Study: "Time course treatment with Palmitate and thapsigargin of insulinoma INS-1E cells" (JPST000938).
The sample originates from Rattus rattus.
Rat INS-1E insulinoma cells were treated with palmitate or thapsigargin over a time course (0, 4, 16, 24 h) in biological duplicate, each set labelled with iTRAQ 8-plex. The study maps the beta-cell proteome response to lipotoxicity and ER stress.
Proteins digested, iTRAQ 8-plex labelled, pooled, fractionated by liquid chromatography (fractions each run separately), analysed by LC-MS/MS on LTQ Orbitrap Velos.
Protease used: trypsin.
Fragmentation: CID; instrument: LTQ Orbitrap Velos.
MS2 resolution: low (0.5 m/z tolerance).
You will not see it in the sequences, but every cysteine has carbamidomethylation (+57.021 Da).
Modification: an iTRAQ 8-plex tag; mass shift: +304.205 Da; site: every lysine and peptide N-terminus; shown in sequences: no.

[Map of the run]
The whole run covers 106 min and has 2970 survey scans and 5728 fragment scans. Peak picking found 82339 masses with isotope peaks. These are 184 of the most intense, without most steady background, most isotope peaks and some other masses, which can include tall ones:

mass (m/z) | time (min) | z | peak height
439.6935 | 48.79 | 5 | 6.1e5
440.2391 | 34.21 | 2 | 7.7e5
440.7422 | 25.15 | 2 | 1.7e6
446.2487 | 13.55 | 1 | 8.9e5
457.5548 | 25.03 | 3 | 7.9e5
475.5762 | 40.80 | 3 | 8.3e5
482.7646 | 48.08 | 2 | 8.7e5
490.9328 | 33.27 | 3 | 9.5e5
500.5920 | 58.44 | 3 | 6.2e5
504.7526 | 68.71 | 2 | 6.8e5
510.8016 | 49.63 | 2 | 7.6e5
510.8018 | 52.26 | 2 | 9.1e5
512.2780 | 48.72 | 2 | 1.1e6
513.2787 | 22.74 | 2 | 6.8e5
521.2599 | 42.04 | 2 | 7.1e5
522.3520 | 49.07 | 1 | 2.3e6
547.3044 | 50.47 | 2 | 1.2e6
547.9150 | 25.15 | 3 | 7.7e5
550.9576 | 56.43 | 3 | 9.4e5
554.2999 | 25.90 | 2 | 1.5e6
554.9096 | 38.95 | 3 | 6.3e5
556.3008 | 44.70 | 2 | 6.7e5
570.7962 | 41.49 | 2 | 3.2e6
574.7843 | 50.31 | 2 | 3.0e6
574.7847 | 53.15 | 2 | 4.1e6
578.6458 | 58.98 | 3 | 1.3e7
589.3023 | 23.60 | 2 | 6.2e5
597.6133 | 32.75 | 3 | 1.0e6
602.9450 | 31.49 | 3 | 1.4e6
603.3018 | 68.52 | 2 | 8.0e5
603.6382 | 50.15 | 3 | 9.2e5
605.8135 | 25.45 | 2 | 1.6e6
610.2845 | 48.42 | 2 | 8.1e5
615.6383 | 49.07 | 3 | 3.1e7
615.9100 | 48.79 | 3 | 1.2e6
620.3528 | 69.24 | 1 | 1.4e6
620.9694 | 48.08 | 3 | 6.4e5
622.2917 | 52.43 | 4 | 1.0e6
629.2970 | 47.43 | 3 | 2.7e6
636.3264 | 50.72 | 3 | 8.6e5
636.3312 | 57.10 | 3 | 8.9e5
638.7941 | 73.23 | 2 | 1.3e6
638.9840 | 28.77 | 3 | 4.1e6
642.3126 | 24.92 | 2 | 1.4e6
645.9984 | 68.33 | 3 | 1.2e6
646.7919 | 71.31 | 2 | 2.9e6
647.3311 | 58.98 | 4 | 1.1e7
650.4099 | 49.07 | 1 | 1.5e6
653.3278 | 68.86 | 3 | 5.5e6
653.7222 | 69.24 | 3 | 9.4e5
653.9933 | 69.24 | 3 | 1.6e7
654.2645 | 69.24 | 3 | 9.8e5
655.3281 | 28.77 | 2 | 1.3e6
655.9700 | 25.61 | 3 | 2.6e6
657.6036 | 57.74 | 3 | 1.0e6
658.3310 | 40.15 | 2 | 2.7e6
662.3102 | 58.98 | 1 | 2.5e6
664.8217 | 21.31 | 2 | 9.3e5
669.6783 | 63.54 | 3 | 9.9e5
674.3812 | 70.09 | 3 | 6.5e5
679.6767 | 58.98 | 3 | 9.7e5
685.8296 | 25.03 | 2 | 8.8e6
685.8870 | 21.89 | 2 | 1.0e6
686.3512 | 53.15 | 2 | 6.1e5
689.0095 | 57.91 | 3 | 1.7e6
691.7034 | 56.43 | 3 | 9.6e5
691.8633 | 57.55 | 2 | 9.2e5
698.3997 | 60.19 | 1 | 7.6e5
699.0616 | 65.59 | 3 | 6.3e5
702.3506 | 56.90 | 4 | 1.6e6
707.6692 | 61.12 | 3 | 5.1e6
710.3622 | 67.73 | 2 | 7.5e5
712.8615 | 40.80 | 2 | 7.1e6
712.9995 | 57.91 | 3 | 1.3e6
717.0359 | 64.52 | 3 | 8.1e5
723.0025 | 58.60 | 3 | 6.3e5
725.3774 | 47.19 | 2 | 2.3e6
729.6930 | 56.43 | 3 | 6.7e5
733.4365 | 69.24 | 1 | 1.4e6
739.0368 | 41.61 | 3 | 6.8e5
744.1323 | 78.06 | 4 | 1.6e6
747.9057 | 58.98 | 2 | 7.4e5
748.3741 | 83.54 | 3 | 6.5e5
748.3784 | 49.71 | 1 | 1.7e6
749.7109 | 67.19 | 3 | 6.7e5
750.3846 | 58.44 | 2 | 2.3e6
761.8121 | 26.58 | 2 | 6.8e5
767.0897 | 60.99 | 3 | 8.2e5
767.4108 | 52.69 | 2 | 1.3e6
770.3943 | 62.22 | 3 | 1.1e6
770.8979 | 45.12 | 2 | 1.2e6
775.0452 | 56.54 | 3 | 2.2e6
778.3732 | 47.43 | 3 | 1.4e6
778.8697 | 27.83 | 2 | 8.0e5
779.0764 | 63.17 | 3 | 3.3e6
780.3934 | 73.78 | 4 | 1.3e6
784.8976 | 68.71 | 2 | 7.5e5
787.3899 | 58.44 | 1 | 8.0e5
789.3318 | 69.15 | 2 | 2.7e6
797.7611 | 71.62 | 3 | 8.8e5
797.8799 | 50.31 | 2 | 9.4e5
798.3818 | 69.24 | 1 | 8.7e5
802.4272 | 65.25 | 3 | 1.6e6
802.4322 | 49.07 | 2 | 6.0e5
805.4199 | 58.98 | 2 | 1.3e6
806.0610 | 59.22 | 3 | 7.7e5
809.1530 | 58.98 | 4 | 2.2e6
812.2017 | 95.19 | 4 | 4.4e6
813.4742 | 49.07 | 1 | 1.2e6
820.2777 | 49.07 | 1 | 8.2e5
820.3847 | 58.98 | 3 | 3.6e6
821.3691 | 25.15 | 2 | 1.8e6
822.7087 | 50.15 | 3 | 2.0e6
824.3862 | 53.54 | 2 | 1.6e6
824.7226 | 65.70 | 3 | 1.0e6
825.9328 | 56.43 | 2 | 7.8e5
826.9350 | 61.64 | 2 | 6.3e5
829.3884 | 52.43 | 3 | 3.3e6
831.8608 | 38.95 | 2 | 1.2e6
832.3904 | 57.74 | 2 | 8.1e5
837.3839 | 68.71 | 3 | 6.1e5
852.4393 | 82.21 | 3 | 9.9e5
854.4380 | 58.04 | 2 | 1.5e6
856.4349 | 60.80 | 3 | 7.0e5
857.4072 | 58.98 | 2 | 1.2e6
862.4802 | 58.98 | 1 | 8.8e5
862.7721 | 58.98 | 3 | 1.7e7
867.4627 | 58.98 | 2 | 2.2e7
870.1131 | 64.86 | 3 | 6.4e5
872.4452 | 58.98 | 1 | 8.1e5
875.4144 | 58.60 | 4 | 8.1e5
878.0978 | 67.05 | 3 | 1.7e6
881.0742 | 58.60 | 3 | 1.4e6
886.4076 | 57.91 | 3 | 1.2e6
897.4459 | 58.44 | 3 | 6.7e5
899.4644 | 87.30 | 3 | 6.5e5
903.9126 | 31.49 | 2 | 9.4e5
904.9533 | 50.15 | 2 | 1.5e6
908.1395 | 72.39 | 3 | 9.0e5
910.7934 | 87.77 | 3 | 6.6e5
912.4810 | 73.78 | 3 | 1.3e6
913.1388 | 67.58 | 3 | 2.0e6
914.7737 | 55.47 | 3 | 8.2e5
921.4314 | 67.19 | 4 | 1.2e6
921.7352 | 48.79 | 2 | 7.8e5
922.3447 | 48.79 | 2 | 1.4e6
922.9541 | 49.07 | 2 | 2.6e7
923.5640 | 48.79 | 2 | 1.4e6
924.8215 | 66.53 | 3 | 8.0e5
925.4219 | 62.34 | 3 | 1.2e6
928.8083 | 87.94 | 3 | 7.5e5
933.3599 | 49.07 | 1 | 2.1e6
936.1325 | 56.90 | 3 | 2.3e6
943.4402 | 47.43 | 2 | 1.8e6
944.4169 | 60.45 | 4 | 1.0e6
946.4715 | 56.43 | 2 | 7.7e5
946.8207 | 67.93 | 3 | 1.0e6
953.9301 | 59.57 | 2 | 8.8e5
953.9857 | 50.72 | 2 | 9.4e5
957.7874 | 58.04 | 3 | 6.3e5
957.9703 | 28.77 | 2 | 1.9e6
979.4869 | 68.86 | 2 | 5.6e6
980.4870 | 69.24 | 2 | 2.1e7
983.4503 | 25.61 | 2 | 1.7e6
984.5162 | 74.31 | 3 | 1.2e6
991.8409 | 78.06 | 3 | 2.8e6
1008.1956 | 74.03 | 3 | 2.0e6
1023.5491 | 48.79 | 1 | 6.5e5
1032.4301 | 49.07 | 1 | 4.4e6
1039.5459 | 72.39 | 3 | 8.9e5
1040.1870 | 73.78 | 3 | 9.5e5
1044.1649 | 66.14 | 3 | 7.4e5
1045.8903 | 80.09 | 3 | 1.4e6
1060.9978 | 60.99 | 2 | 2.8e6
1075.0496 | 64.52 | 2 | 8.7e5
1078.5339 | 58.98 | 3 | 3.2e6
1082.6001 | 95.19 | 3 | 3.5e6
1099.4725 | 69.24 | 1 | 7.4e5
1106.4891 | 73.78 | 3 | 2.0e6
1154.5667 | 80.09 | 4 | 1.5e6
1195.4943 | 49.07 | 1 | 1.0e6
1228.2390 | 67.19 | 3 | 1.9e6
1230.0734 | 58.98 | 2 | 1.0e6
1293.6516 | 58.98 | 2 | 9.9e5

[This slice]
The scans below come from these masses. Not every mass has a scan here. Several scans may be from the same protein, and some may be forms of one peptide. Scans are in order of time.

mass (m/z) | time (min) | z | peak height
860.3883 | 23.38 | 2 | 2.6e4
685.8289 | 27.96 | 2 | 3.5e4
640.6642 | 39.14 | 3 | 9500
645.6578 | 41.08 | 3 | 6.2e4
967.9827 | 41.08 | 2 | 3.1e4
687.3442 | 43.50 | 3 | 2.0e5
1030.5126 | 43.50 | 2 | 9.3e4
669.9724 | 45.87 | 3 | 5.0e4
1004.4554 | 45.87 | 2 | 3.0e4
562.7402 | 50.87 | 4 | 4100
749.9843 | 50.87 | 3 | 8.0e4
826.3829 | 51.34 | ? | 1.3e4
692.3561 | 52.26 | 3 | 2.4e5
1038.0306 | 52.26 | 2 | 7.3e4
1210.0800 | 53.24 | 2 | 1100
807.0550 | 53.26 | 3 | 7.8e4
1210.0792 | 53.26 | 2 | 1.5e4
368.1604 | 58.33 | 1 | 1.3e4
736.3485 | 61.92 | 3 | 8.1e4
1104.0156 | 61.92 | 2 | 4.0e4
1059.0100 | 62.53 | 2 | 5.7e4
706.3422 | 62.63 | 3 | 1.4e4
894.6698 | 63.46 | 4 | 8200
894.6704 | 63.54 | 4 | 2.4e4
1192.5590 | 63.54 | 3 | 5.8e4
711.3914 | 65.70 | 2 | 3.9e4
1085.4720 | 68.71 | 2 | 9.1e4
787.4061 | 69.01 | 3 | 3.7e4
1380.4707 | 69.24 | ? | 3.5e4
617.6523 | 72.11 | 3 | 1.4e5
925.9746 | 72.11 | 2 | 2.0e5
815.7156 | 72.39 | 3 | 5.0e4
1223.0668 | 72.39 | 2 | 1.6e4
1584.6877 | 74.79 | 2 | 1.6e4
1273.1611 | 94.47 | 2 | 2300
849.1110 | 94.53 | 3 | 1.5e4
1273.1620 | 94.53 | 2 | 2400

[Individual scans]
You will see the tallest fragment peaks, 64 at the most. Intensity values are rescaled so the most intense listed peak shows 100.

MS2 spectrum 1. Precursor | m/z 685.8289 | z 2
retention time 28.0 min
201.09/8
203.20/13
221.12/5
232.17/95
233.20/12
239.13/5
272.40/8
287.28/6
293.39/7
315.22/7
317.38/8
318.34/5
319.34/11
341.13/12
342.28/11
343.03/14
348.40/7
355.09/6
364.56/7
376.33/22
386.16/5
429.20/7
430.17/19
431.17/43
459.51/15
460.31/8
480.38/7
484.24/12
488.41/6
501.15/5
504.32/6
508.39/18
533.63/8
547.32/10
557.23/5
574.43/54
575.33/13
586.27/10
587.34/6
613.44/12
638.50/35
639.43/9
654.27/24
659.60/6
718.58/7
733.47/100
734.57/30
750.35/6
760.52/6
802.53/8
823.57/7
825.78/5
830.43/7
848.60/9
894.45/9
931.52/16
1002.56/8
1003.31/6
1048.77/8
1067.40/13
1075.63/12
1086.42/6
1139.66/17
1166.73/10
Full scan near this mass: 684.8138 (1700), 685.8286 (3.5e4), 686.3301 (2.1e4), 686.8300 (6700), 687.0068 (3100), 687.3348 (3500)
Explained peaks:
- 232.17: y2+
- 348.40: a1+
- 376.33: b1+
- 547.32: y5+
- 638.50: b3+
- 639.43: b3+ isotope
- 733.47: y7+
- 734.57: y7+ isotope
- 830.43: y8-H2O+
- 848.60: y8+
- 894.45: b6-NH3+
- 1139.66: b8+
Candidate: AM[Oxidation]N[Deamidated]GESLDGR
Match probability: 0.99

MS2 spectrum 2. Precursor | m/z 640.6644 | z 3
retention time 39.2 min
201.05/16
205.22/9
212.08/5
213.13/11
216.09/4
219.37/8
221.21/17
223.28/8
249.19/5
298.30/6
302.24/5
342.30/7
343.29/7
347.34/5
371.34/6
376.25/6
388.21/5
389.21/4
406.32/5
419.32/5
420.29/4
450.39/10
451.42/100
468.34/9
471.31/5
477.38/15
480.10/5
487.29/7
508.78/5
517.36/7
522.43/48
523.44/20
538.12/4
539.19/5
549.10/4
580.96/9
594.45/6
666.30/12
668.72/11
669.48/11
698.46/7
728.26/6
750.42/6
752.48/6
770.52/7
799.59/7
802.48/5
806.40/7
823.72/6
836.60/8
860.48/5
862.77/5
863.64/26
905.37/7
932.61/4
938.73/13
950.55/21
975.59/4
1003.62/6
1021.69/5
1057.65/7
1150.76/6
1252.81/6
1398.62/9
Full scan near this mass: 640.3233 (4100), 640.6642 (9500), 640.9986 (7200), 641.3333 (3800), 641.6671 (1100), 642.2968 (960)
Explained peaks:
- 419.32: b1+
- 450.39: y5++
- 451.42: y1+
- 522.43: y2+
- 523.44: y2+ isotope
- 669.48: y3+
- 750.42: b4+
- 752.48: y4-H2O+
- 770.52: y4+
- 863.64: b5+
- 932.61: b6-H2O+
- 950.55: b6+
- 1003.62: b7-H2O+
- 1021.69: b7+
- 1057.65: y7+
- 1150.76: b8+
- 1398.62: b10+
Candidate: NSEDLSAETM[Oxidation]AK
Match probability: 0.99

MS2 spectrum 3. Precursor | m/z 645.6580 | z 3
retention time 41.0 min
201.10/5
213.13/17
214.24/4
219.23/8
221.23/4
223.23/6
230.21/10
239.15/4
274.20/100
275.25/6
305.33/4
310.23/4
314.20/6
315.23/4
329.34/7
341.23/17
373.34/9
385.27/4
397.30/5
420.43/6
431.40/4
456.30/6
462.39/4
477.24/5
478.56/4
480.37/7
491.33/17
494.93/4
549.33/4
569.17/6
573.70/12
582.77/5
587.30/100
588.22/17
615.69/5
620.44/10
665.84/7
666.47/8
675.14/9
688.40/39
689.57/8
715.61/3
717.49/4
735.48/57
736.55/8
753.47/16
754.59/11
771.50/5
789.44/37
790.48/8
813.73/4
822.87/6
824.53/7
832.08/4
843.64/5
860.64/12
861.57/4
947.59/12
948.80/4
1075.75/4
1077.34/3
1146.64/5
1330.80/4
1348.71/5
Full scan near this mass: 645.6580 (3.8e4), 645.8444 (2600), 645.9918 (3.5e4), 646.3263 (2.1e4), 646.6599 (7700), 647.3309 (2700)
Explained peaks:
- 274.20: y2+
- 491.33: b2+
- 494.93: y9++
- 573.70: b8++
- 587.30: y5+
- 588.22: y5+ isotope
- 620.44: b3+
- 665.84: b10-H2O++
- 675.14: b10++
- 688.40: y6+
- 689.57: y6+ isotope
- 717.49: b4-H2O+
- 735.48: b4+
- 736.55: b4+ isotope
- 789.44: y7+
- 790.48: y7+ isotope
- 860.64: y8+
- 861.57: y8+ isotope
- 947.59: b6+
- 1146.64: b8+
- 1348.71: b10+
Candidate: SVEDPDQATTPTDVR
Match probability: 0.99

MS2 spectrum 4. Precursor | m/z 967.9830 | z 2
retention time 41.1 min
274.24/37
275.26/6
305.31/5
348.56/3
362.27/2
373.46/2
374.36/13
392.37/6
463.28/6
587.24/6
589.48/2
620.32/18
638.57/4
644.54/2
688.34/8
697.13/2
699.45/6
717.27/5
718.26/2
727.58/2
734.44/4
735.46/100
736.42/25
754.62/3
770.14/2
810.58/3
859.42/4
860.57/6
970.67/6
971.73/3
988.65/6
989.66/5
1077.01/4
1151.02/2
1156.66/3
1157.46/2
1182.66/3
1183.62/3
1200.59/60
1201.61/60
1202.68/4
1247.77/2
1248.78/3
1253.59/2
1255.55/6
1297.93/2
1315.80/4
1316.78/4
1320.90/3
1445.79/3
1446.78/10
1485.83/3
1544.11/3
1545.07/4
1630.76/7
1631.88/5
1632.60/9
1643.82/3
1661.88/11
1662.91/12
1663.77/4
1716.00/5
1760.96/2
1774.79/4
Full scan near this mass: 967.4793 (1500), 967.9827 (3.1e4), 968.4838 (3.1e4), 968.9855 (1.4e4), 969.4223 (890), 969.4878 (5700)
The same neutral mass as scan 3, in a different charge state and at about the same time. The peaks in common include that scan's b3+, b4+, y2+, y5+, y6+ and y8+.
Explained peaks:
- 274.24: y2+
- 392.37: b1+
- 463.28: a2+
- 587.24: y5+
- 620.32: b3+
- 688.34: y6+
- 735.46: b4+
- 736.42: b4+ isotope
- 860.57: y8+
- 970.67: y9-H2O+
- 971.73: y9-H2O+ isotope
- 988.65: y9+
- 1182.66: y11-H2O+
- 1183.62: y11-NH3+
- 1200.59: y11+
- 1247.77: b9+
- 1315.80: y12+
- 1445.79: b11+
- 1643.82: b13-H2O+
- 1661.88: b13+
- 1662.91: b13+ isotope
- 1760.96: b14+
Candidate: SVEDPDQATTPTDVR
Match probability: 0.99

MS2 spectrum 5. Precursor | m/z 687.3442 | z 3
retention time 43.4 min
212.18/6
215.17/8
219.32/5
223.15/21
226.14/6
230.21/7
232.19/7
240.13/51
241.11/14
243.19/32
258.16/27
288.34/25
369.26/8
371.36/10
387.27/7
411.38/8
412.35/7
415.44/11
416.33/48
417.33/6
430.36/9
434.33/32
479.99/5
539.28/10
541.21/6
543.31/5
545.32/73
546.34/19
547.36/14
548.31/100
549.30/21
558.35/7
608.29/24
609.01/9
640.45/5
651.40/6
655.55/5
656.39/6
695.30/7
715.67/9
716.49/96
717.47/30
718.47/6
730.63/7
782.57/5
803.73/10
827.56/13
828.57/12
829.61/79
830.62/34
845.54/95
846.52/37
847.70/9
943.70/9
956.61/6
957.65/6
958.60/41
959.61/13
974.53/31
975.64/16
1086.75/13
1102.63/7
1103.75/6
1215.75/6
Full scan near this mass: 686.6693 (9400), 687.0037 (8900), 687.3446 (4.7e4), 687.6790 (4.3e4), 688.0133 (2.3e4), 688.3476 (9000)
Explained peaks:
- 288.34: y2+
- 415.44: b5++
- 416.33: y3+
- 417.33: y3+ isotope
- 434.33: b1+
- 545.32: y4+
- 546.34: y4+ isotope
- 548.31: b2+
- 549.30: b2+ isotope
- 608.29: b8++
- 656.39: y5-NH3+
- 716.49: b4+
- 717.47: b4+ isotope
- 829.61: b5+
- 830.62: b5+ isotope
- 845.54: y7+
- 846.52: y7+ isotope
- 943.70: b14++
- 956.61: y8-H2O+
- 958.60: b6+
- 959.61: b6+ isotope
- 974.53: y8+
- 975.64: y8+ isotope
- 1086.75: b7+
- 1102.63: y9+
- 1103.75: y9+ isotope
- 1215.75: b8+
Candidate: ENPALEQEN[Deamidated]GQEQLR
Match probability: 0.95

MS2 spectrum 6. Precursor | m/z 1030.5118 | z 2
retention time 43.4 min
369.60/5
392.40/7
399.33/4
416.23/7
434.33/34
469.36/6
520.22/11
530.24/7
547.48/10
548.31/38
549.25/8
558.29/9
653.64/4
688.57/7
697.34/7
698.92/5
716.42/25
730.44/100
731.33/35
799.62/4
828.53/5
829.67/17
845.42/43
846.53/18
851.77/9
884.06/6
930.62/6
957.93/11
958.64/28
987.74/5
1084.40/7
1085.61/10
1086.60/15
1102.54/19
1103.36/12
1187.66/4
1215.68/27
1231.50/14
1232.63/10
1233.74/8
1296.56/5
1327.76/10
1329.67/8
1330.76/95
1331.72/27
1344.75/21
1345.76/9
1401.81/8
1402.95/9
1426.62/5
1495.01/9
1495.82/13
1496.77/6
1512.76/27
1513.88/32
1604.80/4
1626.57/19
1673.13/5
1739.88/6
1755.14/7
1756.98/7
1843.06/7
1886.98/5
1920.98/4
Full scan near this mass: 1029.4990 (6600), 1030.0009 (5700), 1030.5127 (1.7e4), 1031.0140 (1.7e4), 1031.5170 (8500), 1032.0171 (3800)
The same neutral mass as scan 5, in a different charge state and at about the same time. Shared peaks include that scan's b4+, b5+, b6+, b7+, b8+, y3+, y7+ and y9+.
Explained peaks:
- 399.33: y3-NH3+
- 416.23: y3+
- 434.33: b1+
- 520.22: a2+
- 530.24: b2-H2O+
- 548.31: b2+
- 549.25: b2+ isotope
- 688.57: a4+
- 716.42: b4+
- 730.44: y6+
- 731.33: y6+ isotope
- 828.53: y7-NH3+
- 829.67: b5+
- 845.42: y7+
- 846.53: y7+ isotope
- 930.62: a6+
- 958.64: b6+
- 1084.40: y9-H2O+
- 1085.61: y9-NH3+
- 1086.60: b7+
- 1102.54: y9+
- 1103.36: y9+ isotope
- 1187.66: a8+
- 1215.68: b8+
- 1231.50: y10+
- 1232.63: y10+ isotope
- 1330.76: b9+
- 1331.72: b9+ isotope
- 1344.75: y11+
- 1345.76: y11+ isotope
- 1495.82: y13-NH3+
- 1496.77: y13-NH3+ isotope
- 1512.76: y13+
Candidate: ENPALEQEN[Deamidated]GQEQLR
Match probability: 0.90

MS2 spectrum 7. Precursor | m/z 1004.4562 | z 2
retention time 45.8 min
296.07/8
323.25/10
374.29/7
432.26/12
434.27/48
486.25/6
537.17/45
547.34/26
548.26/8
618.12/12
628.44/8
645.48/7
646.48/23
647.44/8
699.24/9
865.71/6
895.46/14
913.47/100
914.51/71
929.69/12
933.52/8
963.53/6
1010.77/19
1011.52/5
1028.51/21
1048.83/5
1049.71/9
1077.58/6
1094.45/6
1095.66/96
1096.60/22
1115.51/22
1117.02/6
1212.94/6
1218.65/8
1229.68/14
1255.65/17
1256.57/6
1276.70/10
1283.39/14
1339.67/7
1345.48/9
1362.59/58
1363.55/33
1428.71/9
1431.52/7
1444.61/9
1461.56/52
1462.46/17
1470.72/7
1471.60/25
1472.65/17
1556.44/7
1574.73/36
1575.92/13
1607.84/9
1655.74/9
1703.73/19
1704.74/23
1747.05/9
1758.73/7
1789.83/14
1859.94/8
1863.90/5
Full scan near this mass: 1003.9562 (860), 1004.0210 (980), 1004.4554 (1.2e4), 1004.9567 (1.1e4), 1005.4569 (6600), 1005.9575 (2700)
Explained peaks:
- 374.29: y3+
- 434.27: b1+
- 537.17: y4+
- 547.34: b2+
- 548.26: b2+ isotope
- 628.44: b3-H2O+
- 646.48: b3+
- 647.44: b3+ isotope
- 895.46: y7-H2O+
- 913.47: y7+
- 914.51: y7+ isotope
- 963.53: b6-NH3+
- 1011.52: y8-NH3+
- 1028.51: y8+
- 1077.58: b7-H2O+
- 1095.66: b7+
- 1096.60: b7+ isotope
- 1115.51: y9+
- 1255.65: b8+
- 1256.57: b8+ isotope
- 1339.67: b9-NH3+
- 1345.48: y11-NH3+
- 1362.59: y11+
- 1363.55: y11+ isotope
- 1444.61: y12-NH3+
- 1461.56: y12+
- 1462.46: y12+ isotope
- 1471.60: b10+
- 1472.65: b10+ isotope
- 1574.73: y13+
- 1575.92: y13+ isotope
Candidate: ELVSCSN[Deamidated]CTDYQAR
Match probability: 0.99

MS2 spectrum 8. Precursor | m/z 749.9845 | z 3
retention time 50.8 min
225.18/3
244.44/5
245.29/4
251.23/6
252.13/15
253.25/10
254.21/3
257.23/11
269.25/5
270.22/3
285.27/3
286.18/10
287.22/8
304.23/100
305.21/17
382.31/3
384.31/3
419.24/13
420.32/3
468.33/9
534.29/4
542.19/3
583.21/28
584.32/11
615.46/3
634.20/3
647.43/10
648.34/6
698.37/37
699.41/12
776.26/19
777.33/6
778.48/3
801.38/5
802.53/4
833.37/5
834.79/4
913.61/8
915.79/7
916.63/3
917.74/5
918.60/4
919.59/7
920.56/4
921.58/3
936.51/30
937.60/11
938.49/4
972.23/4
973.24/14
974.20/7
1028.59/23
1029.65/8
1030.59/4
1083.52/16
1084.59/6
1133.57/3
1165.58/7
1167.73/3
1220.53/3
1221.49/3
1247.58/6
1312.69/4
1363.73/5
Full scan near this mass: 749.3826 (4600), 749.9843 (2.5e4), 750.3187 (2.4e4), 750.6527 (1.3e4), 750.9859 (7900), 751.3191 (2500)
Explained peaks:
- 286.18: y2-H2O+
- 304.23: y2+
- 419.24: y3+
- 420.32: y3+ isotope
- 468.33: b1+
- 534.29: y4+
- 542.19: y8++
- 583.21: b7++ or b2+
- 647.43: y5+
- 698.37: b3+
- 699.41: b3+ isotope
- 776.26: y6+ or y12++
- 801.38: b10++
- 833.37: y13++
- 913.61: b5+
- 936.51: y7+
- 937.60: y7+ isotope
- 973.24: b13++
- 1028.59: b6+ or b14-H2O++
- 1083.52: y8+
- 1084.59: y8+ isotope
- 1165.58: b7+
- 1220.53: y9+
- 1221.49: y9+ isotope
- 1312.69: b8+
Candidate: YDDSQDHFCELDDER
Match probability: 0.99

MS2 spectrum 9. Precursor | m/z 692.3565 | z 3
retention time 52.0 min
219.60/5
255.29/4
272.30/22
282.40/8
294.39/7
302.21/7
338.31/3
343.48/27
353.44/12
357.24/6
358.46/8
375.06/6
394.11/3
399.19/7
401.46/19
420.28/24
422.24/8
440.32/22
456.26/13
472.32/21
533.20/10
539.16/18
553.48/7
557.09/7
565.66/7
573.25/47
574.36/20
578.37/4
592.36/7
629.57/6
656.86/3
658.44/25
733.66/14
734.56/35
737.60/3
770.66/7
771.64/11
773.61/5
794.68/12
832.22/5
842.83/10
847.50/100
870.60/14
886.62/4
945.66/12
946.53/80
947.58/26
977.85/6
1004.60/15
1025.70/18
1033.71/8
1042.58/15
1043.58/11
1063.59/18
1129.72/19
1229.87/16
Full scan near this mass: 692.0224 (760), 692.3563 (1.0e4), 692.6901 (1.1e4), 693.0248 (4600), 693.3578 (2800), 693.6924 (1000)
Explained peaks:
- 255.29: y2-NH3+
- 272.30: y2+
- 343.48: y3+
- 420.28: b1+
- 472.32: y4+
- 573.25: y5+
- 574.36: y5+ isotope
- 734.56: b5+
- 771.64: y15++
- 773.61: y7+
- 847.50: b6+
- 945.66: y9+
- 946.53: b7+
- 947.58: b7+ isotope
- 1033.71: b8+
- 1042.58: y10+
- 1043.58: y10+ isotope
- 1129.72: y11+
Candidate: DGGEALVSPDGTVTEAPR
Match probability: 0.99

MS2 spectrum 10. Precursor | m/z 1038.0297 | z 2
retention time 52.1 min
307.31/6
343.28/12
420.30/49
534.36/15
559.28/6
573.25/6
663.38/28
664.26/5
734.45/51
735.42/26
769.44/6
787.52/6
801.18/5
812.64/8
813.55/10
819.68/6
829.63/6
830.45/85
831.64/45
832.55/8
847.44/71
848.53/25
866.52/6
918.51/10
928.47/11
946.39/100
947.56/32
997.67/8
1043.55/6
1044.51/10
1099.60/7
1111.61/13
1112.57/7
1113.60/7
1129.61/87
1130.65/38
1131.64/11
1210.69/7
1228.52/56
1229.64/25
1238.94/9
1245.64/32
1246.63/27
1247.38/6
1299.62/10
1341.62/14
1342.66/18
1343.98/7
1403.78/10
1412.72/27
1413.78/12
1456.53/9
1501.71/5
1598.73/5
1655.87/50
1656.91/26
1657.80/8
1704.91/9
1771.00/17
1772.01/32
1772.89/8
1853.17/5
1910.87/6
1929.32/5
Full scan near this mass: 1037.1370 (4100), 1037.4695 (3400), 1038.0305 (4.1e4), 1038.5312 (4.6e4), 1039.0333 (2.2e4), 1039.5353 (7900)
The same neutral mass as scan 9, in a different charge state and at about the same time. Shared peaks include that scan's b1+, b5+, b6+, b7+, y3+, y5+ and y11+.
Explained peaks:
- 343.28: y3+
- 420.30: b1+
- 534.36: b3+
- 573.25: y5+
- 663.38: b4+
- 664.26: b4+ isotope
- 734.45: b5+
- 735.42: b5+ isotope
- 829.63: b6-H2O+
- 830.45: y8+
- 831.64: y8+ isotope
- 847.44: b6+
- 848.53: b6+ isotope
- 918.51: a7+
- 928.47: y9-NH3+ or b7-H2O+
- 946.39: b7+
- 947.56: b7+ isotope
- 1111.61: y11-H2O+
- 1129.61: y11+
- 1210.69: y12-H2O+
- 1228.52: y12+
- 1229.64: y12+ isotope
- 1245.64: b10+
- 1246.63: b10+ isotope
- 1341.62: y13+
- 1403.78: b12+
- 1412.72: y14+
- 1413.78: y14+ isotope
- 1598.73: y16+
- 1655.87: y17+
- 1656.91: y17+ isotope
- 1704.91: a15+
Candidate: DGGEALVSPDGTVTEAPR
Match probability: 0.90
Could also be: DGGEALVPSDGTVTEAPR - 0.05

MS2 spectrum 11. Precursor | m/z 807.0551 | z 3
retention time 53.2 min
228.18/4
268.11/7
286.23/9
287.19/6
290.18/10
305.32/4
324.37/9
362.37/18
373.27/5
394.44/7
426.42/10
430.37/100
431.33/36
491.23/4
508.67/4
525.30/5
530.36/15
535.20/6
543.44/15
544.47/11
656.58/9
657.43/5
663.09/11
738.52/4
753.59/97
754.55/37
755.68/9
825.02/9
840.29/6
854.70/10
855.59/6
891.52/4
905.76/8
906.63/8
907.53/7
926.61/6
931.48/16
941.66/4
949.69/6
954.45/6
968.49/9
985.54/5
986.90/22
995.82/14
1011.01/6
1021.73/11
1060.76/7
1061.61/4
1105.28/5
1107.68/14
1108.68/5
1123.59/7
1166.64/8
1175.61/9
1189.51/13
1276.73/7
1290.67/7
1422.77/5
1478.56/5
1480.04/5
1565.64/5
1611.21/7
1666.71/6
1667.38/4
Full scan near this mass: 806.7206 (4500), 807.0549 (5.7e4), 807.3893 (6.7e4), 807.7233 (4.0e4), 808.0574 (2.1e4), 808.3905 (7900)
Explained peaks:
- 228.18: y2-H2O+
- 362.37: b1+
- 430.37: y4+
- 530.36: b3+
- 543.44: y5+
- 656.58: y6+
- 657.43: y6+ isotope
- 753.59: y7+
- 754.55: y7+ isotope
- 825.02: b14-H2O++
- 854.70: y8+
- 855.59: y8+ isotope
- 931.48: b7+
- 941.66: y9+
- 986.90: b17-H2O++
- 995.82: b17++
- 1060.76: b8+
- 1061.61: b8+ isotope
- 1189.51: b9+
- 1276.73: b10+
- 1478.56: b12+
- 1565.64: b13+
- 1666.71: b14+
Candidate: GPAGNDDEESSDSTPLLPSAR
Match probability: 0.99

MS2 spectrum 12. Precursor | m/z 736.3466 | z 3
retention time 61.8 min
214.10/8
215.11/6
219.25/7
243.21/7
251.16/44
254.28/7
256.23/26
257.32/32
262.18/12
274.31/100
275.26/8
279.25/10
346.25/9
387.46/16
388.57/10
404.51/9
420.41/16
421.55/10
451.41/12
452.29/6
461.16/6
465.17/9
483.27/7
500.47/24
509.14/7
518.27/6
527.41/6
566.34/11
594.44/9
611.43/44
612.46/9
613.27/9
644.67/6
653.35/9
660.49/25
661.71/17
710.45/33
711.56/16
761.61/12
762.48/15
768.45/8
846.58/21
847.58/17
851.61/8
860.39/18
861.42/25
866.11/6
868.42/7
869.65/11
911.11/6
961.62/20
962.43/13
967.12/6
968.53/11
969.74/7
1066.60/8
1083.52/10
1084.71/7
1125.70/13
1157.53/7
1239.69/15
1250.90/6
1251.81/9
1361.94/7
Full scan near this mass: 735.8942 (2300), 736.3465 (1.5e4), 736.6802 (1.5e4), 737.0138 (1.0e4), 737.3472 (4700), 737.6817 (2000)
Explained peaks:
- 251.16: y4++
- 256.23: y2-H2O+
- 257.32: y2-NH3+
- 274.31: y2+
- 387.46: y3+
- 500.47: y4+
- 566.34: b2+
- 611.43: y10-H2O++
- 653.35: b3+
- 660.49: y5+
- 768.45: b4+
- 846.58: y7+
- 869.65: b5+ or y15-H2O++
- 911.11: b13++
- 961.62: y8+
- 962.43: y8+ isotope
- 968.53: b6+
- 1066.60: b7-NH3+
- 1083.52: b7+
- 1084.71: b7+ isotope
- 1239.69: y10+
Candidate: M[Oxidation]NSDTVDYDDACLIVR
Match probability: 0.99

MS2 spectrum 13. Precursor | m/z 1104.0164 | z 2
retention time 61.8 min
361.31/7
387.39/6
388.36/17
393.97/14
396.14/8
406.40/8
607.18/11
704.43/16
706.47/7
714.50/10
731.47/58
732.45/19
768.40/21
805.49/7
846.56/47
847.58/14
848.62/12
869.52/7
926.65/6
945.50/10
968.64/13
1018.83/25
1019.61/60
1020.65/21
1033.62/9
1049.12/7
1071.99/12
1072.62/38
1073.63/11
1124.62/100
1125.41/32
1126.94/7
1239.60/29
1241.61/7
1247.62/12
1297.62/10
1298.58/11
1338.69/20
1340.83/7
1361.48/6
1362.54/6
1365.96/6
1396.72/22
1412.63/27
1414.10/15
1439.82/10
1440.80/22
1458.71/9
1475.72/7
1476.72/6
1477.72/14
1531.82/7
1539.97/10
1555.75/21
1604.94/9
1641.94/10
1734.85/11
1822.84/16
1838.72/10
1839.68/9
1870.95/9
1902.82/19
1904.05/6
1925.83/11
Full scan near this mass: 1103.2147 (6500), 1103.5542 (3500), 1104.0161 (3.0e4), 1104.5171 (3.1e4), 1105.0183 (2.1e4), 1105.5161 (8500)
Same neutral mass as scan 12, at another charge and at about the same time. The peaks in common include that scan's b4+, b6+, y3+, y7+ and y10+.
Explained peaks:
- 387.39: y3+
- 714.50: y6-NH3+
- 731.47: y6+
- 732.45: y6+ isotope
- 768.40: b4+
- 846.56: y7+
- 847.58: y7+ isotope
- 869.52: b5+
- 968.64: b6+
- 1124.62: y9+
- 1239.60: y10+
- 1338.69: y11+
- 1361.48: b9+
- 1362.54: b9+ isotope
- 1439.82: y12+
- 1458.71: b10-H2O+
- 1641.94: y14+
Candidate: M[Oxidation]NSDTVDYDDACLIVR
Match probability: 0.99

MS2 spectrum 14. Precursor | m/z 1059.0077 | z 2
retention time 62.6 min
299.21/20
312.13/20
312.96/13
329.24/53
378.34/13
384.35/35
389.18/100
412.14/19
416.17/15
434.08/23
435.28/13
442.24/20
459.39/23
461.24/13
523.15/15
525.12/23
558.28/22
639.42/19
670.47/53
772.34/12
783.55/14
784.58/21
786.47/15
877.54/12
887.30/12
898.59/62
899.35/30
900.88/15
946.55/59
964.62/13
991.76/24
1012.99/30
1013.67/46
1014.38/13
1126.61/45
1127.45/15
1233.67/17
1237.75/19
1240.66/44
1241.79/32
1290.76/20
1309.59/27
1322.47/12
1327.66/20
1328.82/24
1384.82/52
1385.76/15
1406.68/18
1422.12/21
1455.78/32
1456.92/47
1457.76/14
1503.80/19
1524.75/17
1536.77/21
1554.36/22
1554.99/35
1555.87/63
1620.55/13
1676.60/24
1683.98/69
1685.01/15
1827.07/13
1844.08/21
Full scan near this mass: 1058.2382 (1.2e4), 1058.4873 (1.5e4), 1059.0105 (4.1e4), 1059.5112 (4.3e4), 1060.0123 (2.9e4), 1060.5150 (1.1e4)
Explained peaks:
- 416.17: y4-H2O+
- 434.08: y4+
- 442.24: b1+
- 670.47: b3+
- 772.34: y8-H2O+
- 783.55: b4+
- 877.54: y9+
- 898.59: b5+
- 1013.67: b6+
- 1126.61: b7+
- 1127.45: b7+ isotope
- 1240.66: b8+
- 1241.79: b8+ isotope
- 1327.66: b9+
- 1384.82: b10+
- 1385.76: b10+ isotope
- 1455.78: b11+
- 1536.77: b12-H2O+
- 1554.99: b12+
- 1683.98: b13+
- 1685.01: b13+ isotope
- 1827.07: b14-NH3+
- 1844.08: b14+
Candidate: HDIIDDINSGAVECPAS
Match probability: 0.99

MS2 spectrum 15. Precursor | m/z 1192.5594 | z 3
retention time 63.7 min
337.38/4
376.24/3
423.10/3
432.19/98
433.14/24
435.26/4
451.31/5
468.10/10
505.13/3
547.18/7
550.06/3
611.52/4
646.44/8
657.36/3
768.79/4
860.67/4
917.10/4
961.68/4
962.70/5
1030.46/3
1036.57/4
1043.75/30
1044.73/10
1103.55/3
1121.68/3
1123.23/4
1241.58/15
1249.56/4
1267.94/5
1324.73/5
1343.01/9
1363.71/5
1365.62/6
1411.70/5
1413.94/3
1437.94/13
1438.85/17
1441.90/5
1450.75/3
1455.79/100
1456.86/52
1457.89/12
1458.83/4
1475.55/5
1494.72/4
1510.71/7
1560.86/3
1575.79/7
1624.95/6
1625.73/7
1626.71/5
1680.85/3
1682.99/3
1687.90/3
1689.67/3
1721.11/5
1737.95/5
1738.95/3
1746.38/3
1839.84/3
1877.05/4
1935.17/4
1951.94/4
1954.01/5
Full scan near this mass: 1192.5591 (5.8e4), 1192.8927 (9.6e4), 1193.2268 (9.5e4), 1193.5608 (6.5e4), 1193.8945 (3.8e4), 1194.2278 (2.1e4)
Explained peaks:
- 432.19: y4+
- 433.14: y4+ isotope
- 468.10: b1+
- 547.18: y5+
- 646.44: y6+
- 961.68: y9+
- 1043.75: b6+
- 1044.73: b6+ isotope
- 1103.55: y10-H2O+
- 1121.68: y10+
- 1241.58: b8+
- 1249.56: y11+
- 1324.73: b9-H2O+
- 1343.01: b9+
- 1363.71: y12+
- 1437.94: b10-H2O+
- 1438.85: b10-NH3+
- 1455.79: b10+
- 1456.86: b10+ isotope
- 1510.71: y13+
- 1680.85: b12+
- 1951.94: b15+
Candidate: YALDEM[Oxidation]PTTLPQGTINM[Oxidation]NQCTDVVDGEAR
Match probability: 0.99

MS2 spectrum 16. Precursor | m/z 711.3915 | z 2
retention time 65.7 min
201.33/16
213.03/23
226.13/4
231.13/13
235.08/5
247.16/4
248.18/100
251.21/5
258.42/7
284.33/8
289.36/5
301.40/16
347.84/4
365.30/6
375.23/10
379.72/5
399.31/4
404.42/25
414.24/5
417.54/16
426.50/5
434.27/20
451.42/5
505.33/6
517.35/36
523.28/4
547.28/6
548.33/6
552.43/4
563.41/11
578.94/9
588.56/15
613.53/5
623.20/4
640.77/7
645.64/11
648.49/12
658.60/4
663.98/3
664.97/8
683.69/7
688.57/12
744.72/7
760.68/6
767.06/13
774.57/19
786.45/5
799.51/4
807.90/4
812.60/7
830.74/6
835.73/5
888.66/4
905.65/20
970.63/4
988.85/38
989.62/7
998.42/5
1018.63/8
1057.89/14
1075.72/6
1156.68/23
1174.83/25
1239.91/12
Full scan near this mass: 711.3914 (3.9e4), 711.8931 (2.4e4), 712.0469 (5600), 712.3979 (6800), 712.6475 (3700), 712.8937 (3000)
Explained peaks:
- 231.13: y2-NH3+
- 248.18: y2+
- 404.42: b1+
- 434.27: y4+
- 517.35: b2+
- 588.56: b3+
- 645.64: b4+
- 648.49: y6+
- 774.57: b5+
- 905.65: y9+
- 970.63: b7-H2O+
- 988.85: b7+
- 1018.63: y10+
- 1057.89: b8-H2O+
- 1075.72: b8+
- 1174.83: b9+
Candidate: VLAGETLSVND
Match probability: 0.99

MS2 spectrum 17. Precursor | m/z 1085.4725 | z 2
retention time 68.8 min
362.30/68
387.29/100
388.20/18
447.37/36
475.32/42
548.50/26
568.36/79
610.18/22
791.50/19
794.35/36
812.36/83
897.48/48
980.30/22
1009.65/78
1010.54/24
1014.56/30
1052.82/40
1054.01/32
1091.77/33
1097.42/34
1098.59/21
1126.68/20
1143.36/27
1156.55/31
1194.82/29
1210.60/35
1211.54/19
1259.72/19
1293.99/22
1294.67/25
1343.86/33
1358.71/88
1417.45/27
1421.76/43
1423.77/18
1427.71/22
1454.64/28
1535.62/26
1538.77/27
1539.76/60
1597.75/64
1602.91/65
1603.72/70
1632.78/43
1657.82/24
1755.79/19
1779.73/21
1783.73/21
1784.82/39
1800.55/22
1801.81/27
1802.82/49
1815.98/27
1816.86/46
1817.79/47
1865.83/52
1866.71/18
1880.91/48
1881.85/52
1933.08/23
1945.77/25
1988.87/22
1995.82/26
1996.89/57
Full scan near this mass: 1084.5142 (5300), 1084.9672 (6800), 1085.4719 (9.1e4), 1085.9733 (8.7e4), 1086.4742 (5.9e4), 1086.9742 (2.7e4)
Explained peaks:
- 362.30: b1+
- 387.29: y3-H2O+
- 447.37: a2+
- 475.32: b2+
- 568.36: y4+
- 794.35: y6-H2O+
- 812.36: y6+
- 1009.65: b6+
- 1010.54: b6+ isotope
- 1014.56: y8+
- 1156.55: b7+
- 1358.71: b9+
- 1421.76: y11+
- 1535.62: y12+
- 1602.91: b11+
- 1603.72: b11+ isotope
- 1880.91: b13+
- 1881.85: b13+ isotope
- 1995.82: b14+
Candidate: GLCNFLM[Oxidation]SDEDYDDR
Match probability: 0.99

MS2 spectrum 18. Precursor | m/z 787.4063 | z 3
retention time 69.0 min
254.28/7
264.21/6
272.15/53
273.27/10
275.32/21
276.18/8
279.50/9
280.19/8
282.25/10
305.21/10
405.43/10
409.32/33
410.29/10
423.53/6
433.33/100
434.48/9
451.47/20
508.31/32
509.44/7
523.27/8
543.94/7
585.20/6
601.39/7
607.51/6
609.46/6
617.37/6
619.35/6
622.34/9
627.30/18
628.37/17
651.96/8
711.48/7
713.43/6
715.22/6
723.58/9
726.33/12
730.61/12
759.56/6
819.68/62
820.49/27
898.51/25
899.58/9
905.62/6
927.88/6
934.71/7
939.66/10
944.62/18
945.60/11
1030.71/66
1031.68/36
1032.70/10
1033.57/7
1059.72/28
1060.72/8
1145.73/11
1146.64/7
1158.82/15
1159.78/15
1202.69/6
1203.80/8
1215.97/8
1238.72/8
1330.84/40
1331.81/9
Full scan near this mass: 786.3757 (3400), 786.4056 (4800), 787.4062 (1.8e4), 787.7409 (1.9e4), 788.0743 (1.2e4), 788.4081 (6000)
Explained peaks:
- 405.43: a1+
- 409.32: y3+
- 410.29: y3+ isotope
- 433.33: b1+
- 434.48: b1+ isotope
- 508.31: y4+
- 509.44: y4+ isotope
- 607.51: y5+
- 617.37: b3+
- 730.61: b4+
- 819.68: y7+
- 820.49: y7+ isotope
- 944.62: b6+
- 945.60: b6+ isotope
- 1030.71: y9+
- 1031.68: y9+ isotope
- 1059.72: b7+
- 1060.72: b7+ isotope
- 1145.73: y10+
- 1146.64: y10+ isotope
- 1158.82: b8+
- 1202.69: y11+
- 1330.84: b10+
- 1331.81: b10+ isotope
Candidate: QPSLDVDVGDPNPDVVSFR
Match probability: 0.99

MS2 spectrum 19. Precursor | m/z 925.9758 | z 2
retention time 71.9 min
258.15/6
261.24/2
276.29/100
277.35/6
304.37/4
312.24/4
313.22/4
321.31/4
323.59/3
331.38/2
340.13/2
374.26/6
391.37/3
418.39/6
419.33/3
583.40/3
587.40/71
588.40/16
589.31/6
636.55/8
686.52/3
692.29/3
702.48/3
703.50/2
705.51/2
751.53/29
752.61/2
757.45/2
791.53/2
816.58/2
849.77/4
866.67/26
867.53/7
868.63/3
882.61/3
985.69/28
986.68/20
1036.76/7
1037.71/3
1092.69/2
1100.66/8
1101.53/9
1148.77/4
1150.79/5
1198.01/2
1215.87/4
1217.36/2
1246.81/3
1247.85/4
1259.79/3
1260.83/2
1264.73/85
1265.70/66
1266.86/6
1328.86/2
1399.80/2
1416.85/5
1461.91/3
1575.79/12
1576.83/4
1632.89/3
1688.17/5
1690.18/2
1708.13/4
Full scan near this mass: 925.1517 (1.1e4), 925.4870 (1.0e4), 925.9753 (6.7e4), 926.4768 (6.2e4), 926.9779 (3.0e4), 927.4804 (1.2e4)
Explained peaks:
- 276.29: y2+
- 374.26: y3-NH3+
- 391.37: y3+
- 418.39: b1+
- 587.40: y5+
- 588.40: y5+ isotope
- 636.55: b2+
- 702.48: y6+
- 751.53: b3+
- 752.61: b3+ isotope
- 866.67: b4+
- 867.53: b4+ isotope
- 985.69: y9+
- 986.68: y9+ isotope
- 1036.76: b6+
- 1037.71: b6+ isotope
- 1100.66: y10+
- 1246.81: b8-H2O+
- 1264.73: b8+
- 1265.70: b8+ isotope
- 1575.79: b11+
- 1576.83: b11+ isotope
Candidate: LW[Dioxidation]DDGIIDPVDTR
Match probability: 0.90

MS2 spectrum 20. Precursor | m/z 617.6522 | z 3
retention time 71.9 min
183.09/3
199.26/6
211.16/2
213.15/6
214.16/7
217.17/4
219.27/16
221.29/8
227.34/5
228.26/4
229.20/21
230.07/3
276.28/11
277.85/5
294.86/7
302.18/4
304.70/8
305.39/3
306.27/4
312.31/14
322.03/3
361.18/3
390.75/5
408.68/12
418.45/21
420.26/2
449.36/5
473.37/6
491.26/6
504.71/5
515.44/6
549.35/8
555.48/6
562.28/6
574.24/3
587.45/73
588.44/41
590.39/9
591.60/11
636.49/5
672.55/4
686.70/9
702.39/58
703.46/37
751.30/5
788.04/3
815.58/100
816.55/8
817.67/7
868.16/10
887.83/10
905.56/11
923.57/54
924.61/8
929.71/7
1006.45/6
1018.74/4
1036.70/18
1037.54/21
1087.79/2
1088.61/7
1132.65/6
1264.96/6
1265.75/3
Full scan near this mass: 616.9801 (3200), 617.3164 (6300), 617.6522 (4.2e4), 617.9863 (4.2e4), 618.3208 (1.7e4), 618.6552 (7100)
Same neutral mass as scan 19, in a different charge state and at about the same time. Shared peaks include that scan's b1+, b2+, b6+, y2+, y5+ and y6+.
Explained peaks:
- 276.28: y2+
- 408.68: y7++
- 418.45: b1+
- 473.37: y4-NH3+
- 587.45: y5+
- 636.49: b2+
- 672.55: b9-H2O++
- 702.39: y6+
- 815.58: y7+
- 816.55: y7+ isotope
- 905.56: b5-H2O+
- 923.57: b5+
- 924.61: b5+ isotope
- 1036.70: b6+
Candidate: LW[Dioxidation]DDGIIDPVDTR
Match probability: 0.90

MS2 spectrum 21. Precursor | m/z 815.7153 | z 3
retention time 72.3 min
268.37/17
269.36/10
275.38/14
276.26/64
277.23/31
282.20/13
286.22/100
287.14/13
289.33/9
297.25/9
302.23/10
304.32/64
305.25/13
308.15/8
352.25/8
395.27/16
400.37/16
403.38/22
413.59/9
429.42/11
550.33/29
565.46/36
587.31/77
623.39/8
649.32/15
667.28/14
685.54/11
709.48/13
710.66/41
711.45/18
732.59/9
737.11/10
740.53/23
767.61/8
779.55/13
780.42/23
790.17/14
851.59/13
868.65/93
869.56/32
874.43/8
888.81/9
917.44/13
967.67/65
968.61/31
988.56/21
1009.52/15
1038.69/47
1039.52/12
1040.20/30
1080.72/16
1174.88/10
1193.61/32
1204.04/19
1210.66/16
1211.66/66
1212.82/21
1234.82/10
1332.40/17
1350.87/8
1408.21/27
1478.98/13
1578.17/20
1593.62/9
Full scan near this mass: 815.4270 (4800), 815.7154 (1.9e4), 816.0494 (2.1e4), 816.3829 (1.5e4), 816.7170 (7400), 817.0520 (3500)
Explained peaks:
- 304.32: y2+
- 403.38: y3+
- 550.33: y4+
- 779.55: y6-H2O+
- 780.42: y6-NH3+ or b12-H2O++
- 851.59: y7-NH3+
- 868.65: y7+ or b14++
- 967.67: y8+
- 968.61: y8+ isotope
- 1009.52: b6+
- 1038.69: y9+
- 1039.52: y9+ isotope
- 1193.61: b8-H2O+
- 1211.66: b8+
- 1212.82: b8+ isotope
- 1234.82: y11+
- 1478.98: b11+
Candidate: DLDSCNSDPVAVASCFVER
Match probability: 0.99

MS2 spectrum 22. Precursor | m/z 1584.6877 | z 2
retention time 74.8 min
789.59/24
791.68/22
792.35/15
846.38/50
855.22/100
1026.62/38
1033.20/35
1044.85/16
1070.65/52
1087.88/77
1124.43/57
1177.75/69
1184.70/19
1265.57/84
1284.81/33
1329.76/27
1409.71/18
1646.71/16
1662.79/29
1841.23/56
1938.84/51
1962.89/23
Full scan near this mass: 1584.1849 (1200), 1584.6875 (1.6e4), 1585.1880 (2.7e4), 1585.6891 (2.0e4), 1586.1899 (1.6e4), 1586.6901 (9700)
Explained peaks: -
Candidate: unknown

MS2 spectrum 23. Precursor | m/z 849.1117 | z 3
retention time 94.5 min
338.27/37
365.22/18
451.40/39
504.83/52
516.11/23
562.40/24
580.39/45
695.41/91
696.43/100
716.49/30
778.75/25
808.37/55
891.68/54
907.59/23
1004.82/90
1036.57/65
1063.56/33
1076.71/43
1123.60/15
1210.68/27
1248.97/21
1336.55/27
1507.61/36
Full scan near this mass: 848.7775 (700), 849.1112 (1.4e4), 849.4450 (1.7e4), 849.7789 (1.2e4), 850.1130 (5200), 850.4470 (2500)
Explained peaks:
- 338.27: y2+
- 451.40: y3+
- 562.40: y4-H2O+ or y9++
- 580.39: y4+
- 695.41: y5+
- 808.37: y6+
- 891.68: b6+
- 907.59: y7+
- 1004.82: b7+
- 1036.57: y8+
- 1123.60: y9+
- 1210.68: y10+
Candidate: SIATTLIDDTSSEVLDELYR
Match probability: 0.99

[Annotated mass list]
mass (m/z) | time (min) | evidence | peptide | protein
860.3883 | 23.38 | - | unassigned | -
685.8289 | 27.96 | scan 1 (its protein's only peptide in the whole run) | AM[Oxidation]N[Deamidated]GESLDGR | Rbm3 (rests on one peptide)
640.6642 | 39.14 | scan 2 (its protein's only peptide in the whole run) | NSEDLSAETM[Oxidation]AK | Ppme1 (rests on one peptide)
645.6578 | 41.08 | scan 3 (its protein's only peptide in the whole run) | SVEDPDQATTPTDVR | Ccnd2 (rests on one peptide)
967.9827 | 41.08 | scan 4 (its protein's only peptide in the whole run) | SVEDPDQATTPTDVR | Ccnd2 (rests on one peptide)
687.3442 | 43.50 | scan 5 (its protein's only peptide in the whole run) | ENPALEQEN[Deamidated]GQEQLR | Gprin3 (rests on one peptide)
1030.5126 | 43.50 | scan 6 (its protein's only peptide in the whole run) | ENPALEQEN[Deamidated]GQEQLR | Gprin3 (rests on one peptide)
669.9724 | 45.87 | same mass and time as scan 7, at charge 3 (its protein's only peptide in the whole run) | ELVSCSN[Deamidated]CTDYQAR | Sars1 (rests on one peptide)
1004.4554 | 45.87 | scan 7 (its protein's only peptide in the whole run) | ELVSCSN[Deamidated]CTDYQAR | Sars1 (rests on one peptide)
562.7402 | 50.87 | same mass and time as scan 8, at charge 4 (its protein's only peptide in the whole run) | YDDSQDHFCELDDER | Ero1b (rests on one peptide)
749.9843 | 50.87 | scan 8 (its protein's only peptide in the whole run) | YDDSQDHFCELDDER | Ero1b (rests on one peptide)
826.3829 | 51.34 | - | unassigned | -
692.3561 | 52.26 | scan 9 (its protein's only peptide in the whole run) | DGGEALVSPDGTVTEAPR | Ahcyl2 (rests on one peptide)
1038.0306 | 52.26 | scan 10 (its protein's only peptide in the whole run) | DGGEALVSPDGTVTEAPR | Ahcyl2 (rests on one peptide)
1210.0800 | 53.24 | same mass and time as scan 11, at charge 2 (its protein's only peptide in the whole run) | GPAGNDDEESSDSTPLLPSAR | Slc17a5 (rests on one peptide)
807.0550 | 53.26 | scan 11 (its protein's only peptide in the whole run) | GPAGNDDEESSDSTPLLPSAR | Slc17a5 (rests on one peptide)
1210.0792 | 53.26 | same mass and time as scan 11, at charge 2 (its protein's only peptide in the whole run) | GPAGNDDEESSDSTPLLPSAR | Slc17a5 (rests on one peptide)
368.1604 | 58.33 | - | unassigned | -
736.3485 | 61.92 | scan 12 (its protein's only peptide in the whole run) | M[Oxidation]NSDTVDYDDACLIVR | Nipbl (rests on one peptide)
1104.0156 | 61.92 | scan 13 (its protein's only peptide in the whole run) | M[Oxidation]NSDTVDYDDACLIVR | Nipbl (rests on one peptide)
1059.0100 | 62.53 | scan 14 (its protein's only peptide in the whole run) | HDIIDDINSGAVECPAS | Rpl12 (rests on one peptide)
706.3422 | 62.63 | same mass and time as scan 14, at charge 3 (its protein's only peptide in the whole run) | HDIIDDINSGAVECPAS | Rpl12 (rests on one peptide)
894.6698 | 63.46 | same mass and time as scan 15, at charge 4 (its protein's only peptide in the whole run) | YALDEM[Oxidation]PTTLPQGTINM[Oxidation]NQCTDVVDGEAR | Mprip (rests on one peptide)
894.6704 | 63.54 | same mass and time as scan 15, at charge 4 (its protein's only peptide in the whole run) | YALDEM[Oxidation]PTTLPQGTINM[Oxidation]NQCTDVVDGEAR | Mprip (rests on one peptide)
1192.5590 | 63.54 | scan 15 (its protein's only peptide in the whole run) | YALDEM[Oxidation]PTTLPQGTINM[Oxidation]NQCTDVVDGEAR | Mprip (rests on one peptide)
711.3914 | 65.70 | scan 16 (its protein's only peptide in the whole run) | VLAGETLSVND | Ilf3 (rests on one peptide)
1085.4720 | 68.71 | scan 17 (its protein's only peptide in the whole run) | GLCNFLM[Oxidation]SDEDYDDR | Gtf3c4 (rests on one peptide)
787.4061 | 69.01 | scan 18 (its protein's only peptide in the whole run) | QPSLDVDVGDPNPDVVSFR | Pde1b (rests on one peptide)
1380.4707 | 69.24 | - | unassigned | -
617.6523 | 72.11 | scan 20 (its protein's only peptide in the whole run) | LW[Dioxidation]DDGIIDPVDTR | Mccc2 (rests on one peptide)
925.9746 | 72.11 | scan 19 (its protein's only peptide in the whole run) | LW[Dioxidation]DDGIIDPVDTR | Mccc2 (rests on one peptide)
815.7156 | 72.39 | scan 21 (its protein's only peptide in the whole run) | DLDSCNSDPVAVASCFVER | Plekhg3 (rests on one peptide)
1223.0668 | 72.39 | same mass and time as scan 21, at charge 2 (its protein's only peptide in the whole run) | DLDSCNSDPVAVASCFVER | Plekhg3 (rests on one peptide)
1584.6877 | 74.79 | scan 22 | unassigned | -
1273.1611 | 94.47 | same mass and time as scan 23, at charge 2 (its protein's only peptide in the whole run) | SIATTLIDDTSSEVLDELYR | Tnfaip8 (rests on one peptide)
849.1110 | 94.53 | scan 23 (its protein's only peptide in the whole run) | SIATTLIDDTSSEVLDELYR | Tnfaip8 (rests on one peptide)
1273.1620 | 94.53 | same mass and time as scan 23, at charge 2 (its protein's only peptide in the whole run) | SIATTLIDDTSSEVLDELYR | Tnfaip8 (rests on one peptide)